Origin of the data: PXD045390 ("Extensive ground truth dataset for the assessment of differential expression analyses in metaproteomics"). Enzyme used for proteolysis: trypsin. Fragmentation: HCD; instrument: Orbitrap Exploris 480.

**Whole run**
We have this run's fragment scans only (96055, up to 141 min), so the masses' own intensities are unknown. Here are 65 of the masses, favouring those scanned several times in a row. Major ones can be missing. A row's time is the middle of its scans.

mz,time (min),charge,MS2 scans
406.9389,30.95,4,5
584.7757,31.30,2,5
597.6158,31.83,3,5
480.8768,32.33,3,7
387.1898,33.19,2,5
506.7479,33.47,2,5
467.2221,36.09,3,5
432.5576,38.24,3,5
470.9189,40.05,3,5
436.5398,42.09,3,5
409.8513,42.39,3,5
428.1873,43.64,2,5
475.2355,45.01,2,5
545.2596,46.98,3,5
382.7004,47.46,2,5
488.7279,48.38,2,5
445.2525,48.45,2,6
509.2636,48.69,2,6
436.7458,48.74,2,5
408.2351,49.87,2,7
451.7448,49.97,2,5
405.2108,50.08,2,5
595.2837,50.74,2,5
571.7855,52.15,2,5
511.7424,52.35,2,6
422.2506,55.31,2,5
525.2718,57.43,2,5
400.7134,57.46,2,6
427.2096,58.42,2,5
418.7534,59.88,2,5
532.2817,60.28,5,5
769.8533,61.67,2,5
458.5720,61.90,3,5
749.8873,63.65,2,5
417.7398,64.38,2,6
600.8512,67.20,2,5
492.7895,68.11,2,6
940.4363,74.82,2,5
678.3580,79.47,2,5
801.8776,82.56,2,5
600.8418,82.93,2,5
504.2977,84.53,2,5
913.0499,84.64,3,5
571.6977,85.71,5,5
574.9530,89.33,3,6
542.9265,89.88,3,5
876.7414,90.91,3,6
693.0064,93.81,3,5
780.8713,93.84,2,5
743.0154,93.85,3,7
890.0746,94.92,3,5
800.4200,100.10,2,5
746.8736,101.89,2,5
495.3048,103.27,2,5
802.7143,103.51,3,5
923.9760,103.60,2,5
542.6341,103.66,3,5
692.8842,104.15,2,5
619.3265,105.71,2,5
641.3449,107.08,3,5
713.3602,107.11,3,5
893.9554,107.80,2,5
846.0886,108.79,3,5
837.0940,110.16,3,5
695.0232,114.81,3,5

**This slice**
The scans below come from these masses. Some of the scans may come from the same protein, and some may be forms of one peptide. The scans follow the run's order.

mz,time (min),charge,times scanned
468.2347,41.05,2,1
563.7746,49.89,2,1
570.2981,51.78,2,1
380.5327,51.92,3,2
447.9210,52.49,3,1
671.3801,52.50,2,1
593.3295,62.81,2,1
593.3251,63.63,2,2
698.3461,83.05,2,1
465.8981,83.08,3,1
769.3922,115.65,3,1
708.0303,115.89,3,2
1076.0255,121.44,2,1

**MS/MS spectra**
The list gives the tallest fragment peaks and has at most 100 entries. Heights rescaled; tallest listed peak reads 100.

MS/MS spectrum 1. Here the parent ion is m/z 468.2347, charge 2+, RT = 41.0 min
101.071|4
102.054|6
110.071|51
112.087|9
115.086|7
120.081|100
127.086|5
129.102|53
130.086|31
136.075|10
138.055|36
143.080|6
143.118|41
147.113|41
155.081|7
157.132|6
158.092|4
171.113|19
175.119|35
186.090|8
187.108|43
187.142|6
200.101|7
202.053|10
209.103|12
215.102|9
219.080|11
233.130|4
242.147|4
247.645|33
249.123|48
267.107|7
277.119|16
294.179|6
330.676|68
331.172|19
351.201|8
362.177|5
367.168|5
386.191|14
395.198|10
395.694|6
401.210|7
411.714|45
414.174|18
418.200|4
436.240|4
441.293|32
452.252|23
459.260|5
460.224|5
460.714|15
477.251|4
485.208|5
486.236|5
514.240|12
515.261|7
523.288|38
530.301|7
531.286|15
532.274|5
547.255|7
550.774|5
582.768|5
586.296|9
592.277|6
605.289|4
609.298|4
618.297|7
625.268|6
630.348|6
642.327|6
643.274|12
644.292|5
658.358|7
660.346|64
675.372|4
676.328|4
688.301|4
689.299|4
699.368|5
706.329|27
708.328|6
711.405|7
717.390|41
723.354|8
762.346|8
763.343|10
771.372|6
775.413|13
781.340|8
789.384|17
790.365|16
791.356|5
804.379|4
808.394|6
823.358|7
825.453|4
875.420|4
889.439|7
Putative IDs: {"AM(ox)SVLNER": "80%"}
Identified fragments:
  717.390 y6
  175.119 y1
  531.286 y4
  219.080 b2
  112.087 Imm-R-NH3
  155.081 b2-CH4SO
  630.348 y5
  102.054 Imm-E
  699.368 y6-H2O
  418.200 y3
  158.092 y1-NH3

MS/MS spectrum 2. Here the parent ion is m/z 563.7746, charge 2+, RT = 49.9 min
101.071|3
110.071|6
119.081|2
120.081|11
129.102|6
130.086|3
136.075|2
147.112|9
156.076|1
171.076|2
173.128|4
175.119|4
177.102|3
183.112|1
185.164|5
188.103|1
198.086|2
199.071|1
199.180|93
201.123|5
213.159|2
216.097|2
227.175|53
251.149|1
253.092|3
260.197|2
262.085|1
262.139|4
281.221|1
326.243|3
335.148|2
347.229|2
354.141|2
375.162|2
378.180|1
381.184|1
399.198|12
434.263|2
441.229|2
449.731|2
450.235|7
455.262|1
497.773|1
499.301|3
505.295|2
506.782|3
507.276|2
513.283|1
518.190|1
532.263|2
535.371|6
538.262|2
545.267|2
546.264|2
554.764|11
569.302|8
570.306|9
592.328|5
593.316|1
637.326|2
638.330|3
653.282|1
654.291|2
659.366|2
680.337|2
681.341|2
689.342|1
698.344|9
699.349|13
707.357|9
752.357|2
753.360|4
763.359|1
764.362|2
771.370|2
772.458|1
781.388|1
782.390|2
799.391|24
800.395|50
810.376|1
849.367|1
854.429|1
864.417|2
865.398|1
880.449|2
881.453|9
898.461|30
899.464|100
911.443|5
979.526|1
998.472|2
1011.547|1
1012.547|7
Putative IDs: {"QSGFDSASSLK": "90%"}
Identified fragments:
  554.764 p-H2O²⁺
  120.081 Imm-F
  707.357 y7
  147.112 y1
  129.102 y1-H2O
  592.328 y6
  911.443 y9
  101.071 a1
  130.086 y1-NH3
  434.263 y4
  198.086 b2-H2O
  998.472 y10
  505.295 y5
  216.097 b2
  260.197 y2
  347.229 y3
  854.429 y8
  689.342 y7-H2O
  188.103 a2
  199.071 b2-NH3
  518.190 b5-NH3
Probable second peptide in the scan: LIVTEGIHDK (2+, m/z 562.82): b2 227.175, y2 262.139, b3 326.243, y3 399.198, y5 569.302, y6 698.344, y7 799.391, y8 898.461, y9 1011.547

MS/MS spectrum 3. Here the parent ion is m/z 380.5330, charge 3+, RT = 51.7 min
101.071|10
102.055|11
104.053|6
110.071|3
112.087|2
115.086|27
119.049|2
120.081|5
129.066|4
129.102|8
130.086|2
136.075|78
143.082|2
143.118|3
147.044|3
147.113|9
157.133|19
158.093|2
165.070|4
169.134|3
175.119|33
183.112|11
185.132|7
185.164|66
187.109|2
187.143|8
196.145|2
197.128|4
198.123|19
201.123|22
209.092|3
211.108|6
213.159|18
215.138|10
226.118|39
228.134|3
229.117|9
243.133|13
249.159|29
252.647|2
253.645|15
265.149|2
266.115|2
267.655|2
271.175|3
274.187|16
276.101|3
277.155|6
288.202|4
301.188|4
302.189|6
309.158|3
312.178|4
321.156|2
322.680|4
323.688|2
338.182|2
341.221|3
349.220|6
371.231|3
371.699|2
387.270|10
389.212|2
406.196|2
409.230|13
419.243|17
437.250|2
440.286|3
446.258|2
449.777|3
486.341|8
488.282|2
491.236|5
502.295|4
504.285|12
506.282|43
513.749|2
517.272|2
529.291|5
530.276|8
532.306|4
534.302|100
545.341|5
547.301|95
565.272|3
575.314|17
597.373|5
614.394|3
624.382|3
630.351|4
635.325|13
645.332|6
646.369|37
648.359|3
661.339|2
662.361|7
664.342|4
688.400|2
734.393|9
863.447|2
Putative IDs: {"YLEVEPPHR": "95%"}
Identified fragments:
  136.075 Imm-Y
  506.282 y4
  175.119 y1
  249.159 a2
  253.645 y4²⁺
  635.325 y5
  409.230 y3
  102.055 Imm-E
  734.393 y6
  277.155 b2
  312.178 y2
  309.158 y5-H2O²⁺
  110.071 Imm-H
  406.196 b3
  112.087 Imm-R-NH3
  158.093 y1-NH3

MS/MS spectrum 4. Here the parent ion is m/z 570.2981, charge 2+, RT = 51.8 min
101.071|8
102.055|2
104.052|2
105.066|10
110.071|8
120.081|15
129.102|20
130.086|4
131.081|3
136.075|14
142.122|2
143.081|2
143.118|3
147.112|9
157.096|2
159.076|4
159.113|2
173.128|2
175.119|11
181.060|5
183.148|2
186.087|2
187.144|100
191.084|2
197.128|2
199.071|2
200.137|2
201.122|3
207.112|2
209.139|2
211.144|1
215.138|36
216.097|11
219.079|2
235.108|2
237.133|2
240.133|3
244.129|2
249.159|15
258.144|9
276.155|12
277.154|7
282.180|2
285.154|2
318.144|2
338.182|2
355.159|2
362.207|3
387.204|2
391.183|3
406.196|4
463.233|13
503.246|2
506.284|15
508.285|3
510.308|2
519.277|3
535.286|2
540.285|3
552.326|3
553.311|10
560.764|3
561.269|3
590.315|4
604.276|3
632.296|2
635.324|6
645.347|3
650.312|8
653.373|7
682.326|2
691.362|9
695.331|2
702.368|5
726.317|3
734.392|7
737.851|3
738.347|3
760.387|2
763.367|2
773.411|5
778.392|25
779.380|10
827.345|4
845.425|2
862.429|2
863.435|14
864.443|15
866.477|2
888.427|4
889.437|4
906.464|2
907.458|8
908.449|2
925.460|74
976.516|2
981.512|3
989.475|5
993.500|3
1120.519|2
Same neutral mass as scan 3, at another charge and at about the same time. Recurring here: scan 3's b2, b3, y1, y4, y5 and y6.
Putative IDs: {"YLEVEPPHR": "95%"}
Identified fragments:
  506.284 y4
  864.443 y7 isotope
  249.159 a2
  863.435 y7
  136.075 Imm-Y
  175.119 y1
  110.071 Imm-H
  277.154 b2
  734.392 y6
  635.324 y5
  406.196 b3
  102.055 Imm-E
  976.516 y8
  845.425 y7-H2O
Probable second peptide in the scan: SQQGVSMTDAGHAVYR (3+, m/z 569.60): b2 216.097, y2 338.182, y4 508.285, y5 645.347, y6 702.368, y8 888.427, y9 989.475, y10 1120.519

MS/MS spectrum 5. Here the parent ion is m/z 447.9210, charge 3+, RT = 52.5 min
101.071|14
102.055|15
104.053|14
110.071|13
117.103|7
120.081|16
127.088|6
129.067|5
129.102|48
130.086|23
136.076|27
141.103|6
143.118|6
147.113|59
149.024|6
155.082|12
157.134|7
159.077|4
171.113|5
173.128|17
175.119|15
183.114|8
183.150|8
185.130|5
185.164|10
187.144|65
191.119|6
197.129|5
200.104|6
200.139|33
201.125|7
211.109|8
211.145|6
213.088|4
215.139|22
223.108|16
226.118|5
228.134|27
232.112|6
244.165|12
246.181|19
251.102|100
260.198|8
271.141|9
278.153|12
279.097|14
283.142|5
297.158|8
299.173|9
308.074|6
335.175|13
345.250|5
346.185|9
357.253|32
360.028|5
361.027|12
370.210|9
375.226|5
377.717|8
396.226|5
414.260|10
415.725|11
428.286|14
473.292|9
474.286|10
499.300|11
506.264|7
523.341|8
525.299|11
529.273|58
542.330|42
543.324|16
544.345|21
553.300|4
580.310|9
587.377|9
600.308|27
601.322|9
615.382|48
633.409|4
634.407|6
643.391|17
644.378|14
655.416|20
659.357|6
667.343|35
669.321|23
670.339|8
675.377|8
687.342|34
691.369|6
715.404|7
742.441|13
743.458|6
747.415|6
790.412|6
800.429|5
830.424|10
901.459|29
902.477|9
Putative IDs: {"RLSGDASLNAPIK": "99%"}
Identified fragments:
  147.113 y1
  529.273 b5
  129.102 y1-H2O
  542.330 y5
  687.342 b7
  357.253 y3
  600.308 b6
  130.086 y1-NH3
  669.321 b7-H2O
  655.416 y6
  428.286 y4
  742.441 y7
  335.175 b7-H2O²⁺
  525.299 y5-NH3
  299.173 internal LNA
  260.198 y2
  127.088 b2-NH3²⁺
  800.429 b8
  396.226 internal LNAP
  283.142 internal NAP

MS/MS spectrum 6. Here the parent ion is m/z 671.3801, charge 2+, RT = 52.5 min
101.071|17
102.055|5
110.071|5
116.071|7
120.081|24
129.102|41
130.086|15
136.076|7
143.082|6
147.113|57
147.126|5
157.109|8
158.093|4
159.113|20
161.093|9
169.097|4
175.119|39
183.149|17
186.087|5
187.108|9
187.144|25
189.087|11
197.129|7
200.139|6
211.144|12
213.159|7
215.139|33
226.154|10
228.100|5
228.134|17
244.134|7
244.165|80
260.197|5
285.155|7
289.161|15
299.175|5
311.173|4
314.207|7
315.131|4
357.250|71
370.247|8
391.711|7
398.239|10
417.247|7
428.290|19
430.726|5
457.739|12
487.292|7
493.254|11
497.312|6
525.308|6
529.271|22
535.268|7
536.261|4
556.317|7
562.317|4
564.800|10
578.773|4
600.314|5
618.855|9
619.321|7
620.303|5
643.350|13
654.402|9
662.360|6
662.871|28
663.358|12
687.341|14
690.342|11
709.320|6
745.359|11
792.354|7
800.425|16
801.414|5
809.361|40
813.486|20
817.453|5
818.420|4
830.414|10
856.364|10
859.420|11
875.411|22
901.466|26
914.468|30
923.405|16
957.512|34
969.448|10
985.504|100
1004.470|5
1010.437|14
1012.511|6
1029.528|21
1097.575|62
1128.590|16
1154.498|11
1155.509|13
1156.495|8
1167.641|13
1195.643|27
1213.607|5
The same neutral mass as scan 5, at another charge and at about the same time. Recurring here: scan 5's b5, b6, b7, b8, y1, y2, y3 and y4.
Putative IDs: {"RLSGDASLNAPIK": "99%"}
Identified fragments:
  985.504 b10
  357.250 y3
  147.113 y1
  129.102 y1-H2O
  957.512 a10
  914.468 b9
  662.871 p-NH3²⁺
  1195.643 b12
  529.271 b5
  813.486 y8
  428.290 y4
  800.425 b8
  130.086 y1-NH3
  687.341 b7
  1167.641 y12-H2O
  457.739 b9²⁺
  493.254 b10²⁺
  398.239 y8-H2O²⁺
  391.711 b8-H2O²⁺
  525.308 y5-NH3
  260.197 y2
  600.314 b6

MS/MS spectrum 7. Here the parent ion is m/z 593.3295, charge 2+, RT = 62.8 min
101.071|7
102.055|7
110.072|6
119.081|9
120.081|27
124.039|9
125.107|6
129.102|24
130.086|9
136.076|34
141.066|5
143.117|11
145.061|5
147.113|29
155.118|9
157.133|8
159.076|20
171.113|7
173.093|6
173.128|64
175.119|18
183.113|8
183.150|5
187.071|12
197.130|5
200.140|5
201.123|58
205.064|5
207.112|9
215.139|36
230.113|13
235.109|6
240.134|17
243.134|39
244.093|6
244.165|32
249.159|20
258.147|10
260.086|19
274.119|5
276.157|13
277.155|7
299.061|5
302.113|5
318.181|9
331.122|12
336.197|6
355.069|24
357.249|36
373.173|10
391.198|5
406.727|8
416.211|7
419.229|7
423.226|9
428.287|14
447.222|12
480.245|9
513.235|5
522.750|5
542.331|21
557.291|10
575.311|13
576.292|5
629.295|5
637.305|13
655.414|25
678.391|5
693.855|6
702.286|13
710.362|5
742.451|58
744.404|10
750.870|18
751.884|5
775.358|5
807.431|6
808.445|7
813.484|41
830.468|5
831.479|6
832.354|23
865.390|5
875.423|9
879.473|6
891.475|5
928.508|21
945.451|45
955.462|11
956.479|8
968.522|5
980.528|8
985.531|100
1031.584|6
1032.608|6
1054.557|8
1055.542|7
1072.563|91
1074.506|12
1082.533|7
Relative to scan 5, the neutral mass is about 156.10 Da lighter. Shared peaks include scan 5's y1, y3, y4, y5, y6 and y7. Moved by the same mass: that scan's b5 to 373.173 (b4 here).
Putative IDs: {"LSGDASLNAPIK": "99%"}
Identified fragments:
  985.531 y10
  1072.563 y11
  173.128 a2
  742.451 y7
  201.123 b2
  813.484 y8
  357.249 y3
  147.113 y1
  655.414 y6
  129.102 y1-H2O
  928.508 y9
  542.331 y5
  159.076 internal AS
  260.086 internal SGD
  240.134 b3-H2O
  428.287 y4
  331.122 internal SGDA
  187.071 internal DA
  373.173 b4
  258.147 b3
  130.086 y1-NH3
  183.113 b2-H2O
  1054.557 y11-H2O
  1055.542 y11-NH3
  244.093 internal GDA
  145.061 internal SG
  141.066 internal AS-H2O
  513.235 b6-H2O

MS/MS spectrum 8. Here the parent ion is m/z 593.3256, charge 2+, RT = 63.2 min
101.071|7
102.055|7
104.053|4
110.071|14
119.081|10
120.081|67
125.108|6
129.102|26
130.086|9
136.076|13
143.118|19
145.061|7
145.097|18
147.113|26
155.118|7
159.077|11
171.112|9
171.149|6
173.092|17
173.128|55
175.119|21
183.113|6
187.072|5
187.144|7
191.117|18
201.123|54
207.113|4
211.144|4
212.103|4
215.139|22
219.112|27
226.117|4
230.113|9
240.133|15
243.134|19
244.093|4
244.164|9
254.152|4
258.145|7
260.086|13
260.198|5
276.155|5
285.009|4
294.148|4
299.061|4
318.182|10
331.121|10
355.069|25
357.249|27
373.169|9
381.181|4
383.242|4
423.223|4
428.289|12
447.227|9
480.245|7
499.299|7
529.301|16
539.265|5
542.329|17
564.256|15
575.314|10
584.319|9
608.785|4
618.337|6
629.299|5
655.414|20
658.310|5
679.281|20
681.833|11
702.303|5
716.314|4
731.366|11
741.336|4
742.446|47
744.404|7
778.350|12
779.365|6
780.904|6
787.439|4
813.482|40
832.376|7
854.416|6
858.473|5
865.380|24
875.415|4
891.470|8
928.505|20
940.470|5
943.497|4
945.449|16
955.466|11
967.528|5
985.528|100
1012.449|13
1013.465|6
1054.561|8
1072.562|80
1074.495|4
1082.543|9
Same precursor as scan 7 and at about the same time. Shared peaks include scan 7's y4, y5, y6, y7, y8, y9, y10 and y11.
Putative IDs: {"LSGDASLNAPIK": "99%"}
Identified fragments:
  985.528 y10
  1072.562 y11
  173.128 a2
  201.123 b2
  742.446 y7
  813.482 y8
  357.249 y3
  129.102 y1-H2O
  147.113 y1
  928.505 y9
  655.414 y6
  542.329 y5
  240.133 b3-H2O
  260.086 internal SGD
  428.289 y4
  159.077 internal AS
  584.319 p-H2O²⁺
  373.169 b4
  130.086 y1-NH3
  1054.561 y11-H2O
  258.145 b3
  145.061 internal SG
  183.113 b2-H2O
  187.072 internal DA
  967.528 y10-H2O
  260.198 y2
  741.336 b8-NH3
  244.093 internal GDA
  211.144 internal PI

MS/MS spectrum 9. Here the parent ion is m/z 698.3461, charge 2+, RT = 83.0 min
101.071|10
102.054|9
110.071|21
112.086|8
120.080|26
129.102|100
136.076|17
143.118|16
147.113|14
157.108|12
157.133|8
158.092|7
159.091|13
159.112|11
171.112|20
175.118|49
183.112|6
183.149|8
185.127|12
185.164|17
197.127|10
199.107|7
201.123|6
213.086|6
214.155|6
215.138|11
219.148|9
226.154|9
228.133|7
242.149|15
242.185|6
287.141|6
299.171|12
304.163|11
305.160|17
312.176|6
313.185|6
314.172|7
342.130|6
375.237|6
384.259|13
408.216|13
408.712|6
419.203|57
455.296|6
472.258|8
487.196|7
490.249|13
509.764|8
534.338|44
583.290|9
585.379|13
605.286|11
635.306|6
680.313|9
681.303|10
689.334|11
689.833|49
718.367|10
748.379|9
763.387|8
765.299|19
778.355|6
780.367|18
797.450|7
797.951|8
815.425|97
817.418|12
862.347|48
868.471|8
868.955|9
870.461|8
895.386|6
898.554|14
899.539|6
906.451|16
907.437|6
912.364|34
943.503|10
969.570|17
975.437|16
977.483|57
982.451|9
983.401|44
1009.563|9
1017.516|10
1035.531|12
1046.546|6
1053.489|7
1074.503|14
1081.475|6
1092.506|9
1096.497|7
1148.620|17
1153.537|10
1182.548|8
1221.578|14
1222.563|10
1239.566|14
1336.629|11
Putative IDs: {"RFDAPC(cam)DLVFR": "99%"}
Identified fragments:
  419.203 b3
  977.483 y8
  175.118 y1
  689.833 p-NH3²⁺
  862.347 b7
  534.338 y4
  120.080 Imm-F
  305.160 y2-NH3
  906.451 y7
  975.437 b8
  1074.503 b9
  1239.566 y10
  1221.578 b10
  490.249 b4
  157.108 y1-H2O
  689.334 p-H2O²⁺
  1222.563 y10-NH3
  1092.506 y9
  112.086 Imm-R-NH3
  158.092 y1-NH3
Probable second peptide in the scan: GLAGLAFSDSGDER (2+, m/z 697.83): b2 171.112, b3 242.149, b4 299.171, y2 304.163, y7 765.299, y8 912.364, y9 983.401

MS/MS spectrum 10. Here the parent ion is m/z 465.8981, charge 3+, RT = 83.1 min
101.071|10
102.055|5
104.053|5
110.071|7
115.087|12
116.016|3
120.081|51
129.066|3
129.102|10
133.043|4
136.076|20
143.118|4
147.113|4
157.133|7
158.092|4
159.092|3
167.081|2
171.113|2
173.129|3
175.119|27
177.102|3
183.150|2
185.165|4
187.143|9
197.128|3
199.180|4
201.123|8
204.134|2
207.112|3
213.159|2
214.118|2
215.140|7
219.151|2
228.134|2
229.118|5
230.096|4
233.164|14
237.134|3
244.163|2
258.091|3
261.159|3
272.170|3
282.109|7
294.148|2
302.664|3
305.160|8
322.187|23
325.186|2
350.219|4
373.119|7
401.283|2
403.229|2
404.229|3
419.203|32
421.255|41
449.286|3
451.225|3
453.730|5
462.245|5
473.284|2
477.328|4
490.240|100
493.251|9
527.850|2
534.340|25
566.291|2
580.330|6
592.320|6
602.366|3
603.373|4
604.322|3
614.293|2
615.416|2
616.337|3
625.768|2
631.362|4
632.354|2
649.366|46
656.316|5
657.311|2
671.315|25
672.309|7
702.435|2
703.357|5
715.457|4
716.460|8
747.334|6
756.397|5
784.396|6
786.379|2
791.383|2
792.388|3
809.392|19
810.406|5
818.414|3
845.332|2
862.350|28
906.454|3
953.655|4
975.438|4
The same neutral mass as scan 9, in a different charge state and at about the same time. Shared peaks include scan 9's b3, b4, b7, b8, y1, y4 and y7.
Putative IDs: {"RFDAPC(cam)DLVFR": "99%"}
Identified fragments:
  490.240 b4
  120.081 Imm-F
  649.366 y5
  421.255 y3
  419.203 b3
  862.350 b7
  175.119 y1
  534.340 y4
  322.187 y2
  809.392 y6
  201.123 internal DL-CO
  305.160 y2-NH3
  373.119 internal PC(cam)D
  453.730 y7²⁺
  462.245 a4
  229.118 internal DL
  185.165 internal LV-CO
  975.438 b8
  158.092 y1-NH3
  631.362 y5-H2O
  230.096 internal PC(cam)-CO
  133.043 Imm-C(cam)
  258.091 internal PC(cam)
  404.229 y3-NH3
  906.454 y7
  294.148 b5²⁺
  791.383 y6-H2O
  213.159 internal LV
  325.186 y5²⁺
  845.332 b7-NH3

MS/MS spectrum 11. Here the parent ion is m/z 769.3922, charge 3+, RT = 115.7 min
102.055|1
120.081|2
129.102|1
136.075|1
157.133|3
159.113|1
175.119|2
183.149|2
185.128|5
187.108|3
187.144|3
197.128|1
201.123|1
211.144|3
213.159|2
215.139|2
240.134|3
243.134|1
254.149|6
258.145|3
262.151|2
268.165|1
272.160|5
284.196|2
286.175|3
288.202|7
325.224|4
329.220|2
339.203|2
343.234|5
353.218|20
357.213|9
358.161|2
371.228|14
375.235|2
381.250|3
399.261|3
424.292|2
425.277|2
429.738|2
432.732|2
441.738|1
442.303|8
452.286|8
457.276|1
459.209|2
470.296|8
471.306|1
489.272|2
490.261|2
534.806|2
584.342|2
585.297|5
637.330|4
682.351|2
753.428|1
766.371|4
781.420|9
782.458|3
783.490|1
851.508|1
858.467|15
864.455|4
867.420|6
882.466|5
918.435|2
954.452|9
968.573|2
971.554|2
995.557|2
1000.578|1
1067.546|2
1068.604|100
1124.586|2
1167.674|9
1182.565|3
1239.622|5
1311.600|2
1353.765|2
Putative IDs: {"RLAEDPVTLEDLSTEFDISR": "99%"}
Identified fragments:
  954.452 y8
  781.420 b7
  867.420 y7
  1239.622 b11
  882.466 b8
  585.297 b5
  637.330 y5
  864.455 b8-H2O
  766.371 y6
  1182.565 y10
  175.119 y1
  120.081 Imm-F
  1067.546 y9
  459.209 internal TLED
  489.272 b9-H2O²⁺
  262.151 y2
  432.732 b8-H2O²⁺
  358.161 internal LED
  490.261 y4
  995.557 b9
  375.235 y3
  1124.586 b10
  682.351 b6
  1311.600 y11
  441.738 b8²⁺
  102.055 Imm-E
  753.428 a7
Probable second peptide in the scan: LASVVPLPTGSLDLR (2+, m/z 769.45): b2 185.128, b3 272.160, y2 288.202, b4 371.228, b5 470.296, y8 858.467, y9 971.554, y10 1068.604, y11 1167.674, y13 1353.765

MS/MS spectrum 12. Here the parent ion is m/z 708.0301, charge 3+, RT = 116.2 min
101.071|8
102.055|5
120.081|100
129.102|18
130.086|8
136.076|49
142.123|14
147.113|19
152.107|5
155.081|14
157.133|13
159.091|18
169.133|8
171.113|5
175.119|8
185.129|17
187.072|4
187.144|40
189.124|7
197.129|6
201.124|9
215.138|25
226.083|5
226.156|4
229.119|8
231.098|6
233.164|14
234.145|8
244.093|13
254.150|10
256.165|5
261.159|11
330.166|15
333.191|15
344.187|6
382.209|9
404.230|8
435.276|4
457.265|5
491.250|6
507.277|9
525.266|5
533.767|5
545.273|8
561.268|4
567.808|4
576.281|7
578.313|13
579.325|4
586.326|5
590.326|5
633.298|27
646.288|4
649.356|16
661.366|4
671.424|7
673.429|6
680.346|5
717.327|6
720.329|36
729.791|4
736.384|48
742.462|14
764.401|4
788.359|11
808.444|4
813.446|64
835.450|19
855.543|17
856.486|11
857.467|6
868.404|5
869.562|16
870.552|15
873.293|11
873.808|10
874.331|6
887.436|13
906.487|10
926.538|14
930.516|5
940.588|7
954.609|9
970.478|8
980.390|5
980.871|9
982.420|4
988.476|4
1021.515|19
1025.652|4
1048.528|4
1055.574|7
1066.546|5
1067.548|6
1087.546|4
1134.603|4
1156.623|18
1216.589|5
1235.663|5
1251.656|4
Putative IDs: {"LAASDGMAAVTLDAVSAASSVSK": "99%"}
Identified fragments:
  736.384 y8
  147.113 y1
  1021.515 y11
  835.450 y9
  129.102 y1-H2O
  185.129 b2
  649.356 y7
  330.166 internal TLD
  887.436 b10
  578.313 y6
  157.133 a2
  788.359 b9
  906.487 y10
  507.277 y5
  970.478 b11-H2O
  130.086 y1-NH3
  234.145 y2
  717.327 b8
  1216.589 b13
  1235.663 y13
  256.165 b3
  988.476 b11
  646.288 b7
  567.808 y12²⁺
  1134.603 y12
Probable second peptide in the scan: LFTELPLDEIAR (2+, m/z 708.89): y1 175.119, b2 261.159, b4 491.250, y7 813.446, y9 1055.574, y10 1156.623

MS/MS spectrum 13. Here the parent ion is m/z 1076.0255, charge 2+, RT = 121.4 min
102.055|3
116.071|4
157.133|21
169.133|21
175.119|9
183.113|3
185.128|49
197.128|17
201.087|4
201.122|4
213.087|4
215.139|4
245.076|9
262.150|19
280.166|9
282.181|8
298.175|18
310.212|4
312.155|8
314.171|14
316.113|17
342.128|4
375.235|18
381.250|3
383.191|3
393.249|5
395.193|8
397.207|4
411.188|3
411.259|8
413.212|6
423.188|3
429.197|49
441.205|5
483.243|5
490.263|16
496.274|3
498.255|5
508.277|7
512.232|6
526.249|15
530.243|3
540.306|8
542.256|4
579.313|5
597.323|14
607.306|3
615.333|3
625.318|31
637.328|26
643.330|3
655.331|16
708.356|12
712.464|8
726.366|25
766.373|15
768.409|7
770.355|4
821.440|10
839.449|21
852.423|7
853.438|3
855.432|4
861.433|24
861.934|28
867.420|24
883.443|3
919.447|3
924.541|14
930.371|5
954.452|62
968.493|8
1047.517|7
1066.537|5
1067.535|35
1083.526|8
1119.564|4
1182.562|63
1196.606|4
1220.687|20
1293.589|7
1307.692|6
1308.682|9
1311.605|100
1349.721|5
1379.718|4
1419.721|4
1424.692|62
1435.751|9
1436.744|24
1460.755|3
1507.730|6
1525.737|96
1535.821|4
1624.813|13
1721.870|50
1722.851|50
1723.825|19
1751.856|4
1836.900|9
Putative IDs: {"LAEDPVTLEDLSTEFDISR selected as M+1": "99%"}
Identified fragments:
  1311.605 y11
  1525.737 y13
  1182.562 y10
  954.452 y8
  1424.692 y12
  1721.870 y15
  429.197 b4
  185.128 b2
  1067.535 y9
  625.318 b6
  861.934 y15²⁺ isotope
  637.328 y5
  726.366 b7
  867.420 y7
  861.433 y15²⁺
  169.133 internal PV-CO
  157.133 a2
  839.449 b8
  262.150 y2
  298.175 internal PVT
  375.235 y3
  316.113 internal AED
  197.128 internal PV
  655.331 internal PVTLED
  490.263 y4
  526.249 b5
  766.373 y6
  314.171 b3
  597.323 a6
  1624.813 y14
  708.356 b7-H2O
  821.440 b8-H2O
  280.166 internal PVT-H2O
  175.119 y1
  245.076 internal ED
  1836.900 y16
  1083.526 b10
  312.155 internal DPV
  411.259 internal PVTL
  540.306 internal PVTLE
  968.493 b9
  852.423 y15-H2O²⁺
  1293.589 y11-H2O
  1507.730 y13-H2O
  498.255 a5
  1196.606 b11
  201.122 internal VT
  215.139 internal TL
  342.128 internal EDP
  201.087 internal AE
  213.087 internal DP
  607.306 b6-H2O
  183.113 internal VT-H2O
  411.188 b4-H2O
  102.055 Imm-E

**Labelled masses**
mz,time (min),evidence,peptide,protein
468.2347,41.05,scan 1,AM(ox)SVLNER (uncertain),"rpoH, if the peptide is right"
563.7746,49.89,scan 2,QSGFDSASSLK,Activator of Hsp90 ATPase homologue 1/2-like C-terminal domain-containing protein (Q1MK01)
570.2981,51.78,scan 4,YLEVEPPHR,Activator of Hsp90 ATPase homologue 1/2-like C-terminal domain-containing protein (Q1MK01)
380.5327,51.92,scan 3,YLEVEPPHR,Activator of Hsp90 ATPase homologue 1/2-like C-terminal domain-containing protein (Q1MK01)
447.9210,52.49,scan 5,RLSGDASLNAPIK,rpoH
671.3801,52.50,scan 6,RLSGDASLNAPIK,rpoH
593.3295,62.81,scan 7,LSGDASLNAPIK,rpoH
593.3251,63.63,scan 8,LSGDASLNAPIK,rpoH
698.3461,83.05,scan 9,RFDAPC(cam)DLVFR,Activator of Hsp90 ATPase homologue 1/2-like C-terminal domain-containing protein (Q1MK01)
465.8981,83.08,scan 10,RFDAPC(cam)DLVFR,Activator of Hsp90 ATPase homologue 1/2-like C-terminal domain-containing protein (Q1MK01)
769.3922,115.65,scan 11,RLAEDPVTLEDLSTEFDISR,rpoH
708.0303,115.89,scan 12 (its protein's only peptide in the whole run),LAASDGMAAVTLDAVSAASSVSK,TetR family transcriptional regulator (Q1MD02) (rests on one peptide)
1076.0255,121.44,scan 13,LAEDPVTLEDLSTEFDISR selected as M+1,rpoH

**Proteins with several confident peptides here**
- Scans 2, 3, 4, 9 and 10: 3 peptides of Activator of Hsp90 ATPase homologue 1/2-like C-terminal domain-containing protein (RL1213, Q1MK01, Rhizobium johnstonii). These scans cover residues 19-29, 79-87 and 124-134 of its 161 residues.
- Scans 5, 6, 7, 8, 11 and 13: 4 peptides of RNA polymerase sigma factor RpoH (rpoH, Q1MCS4, Rhizobium johnstonii). These scans cover residues 179-191 and 247-266 of its 302 residues. Scan 1 may belong here too.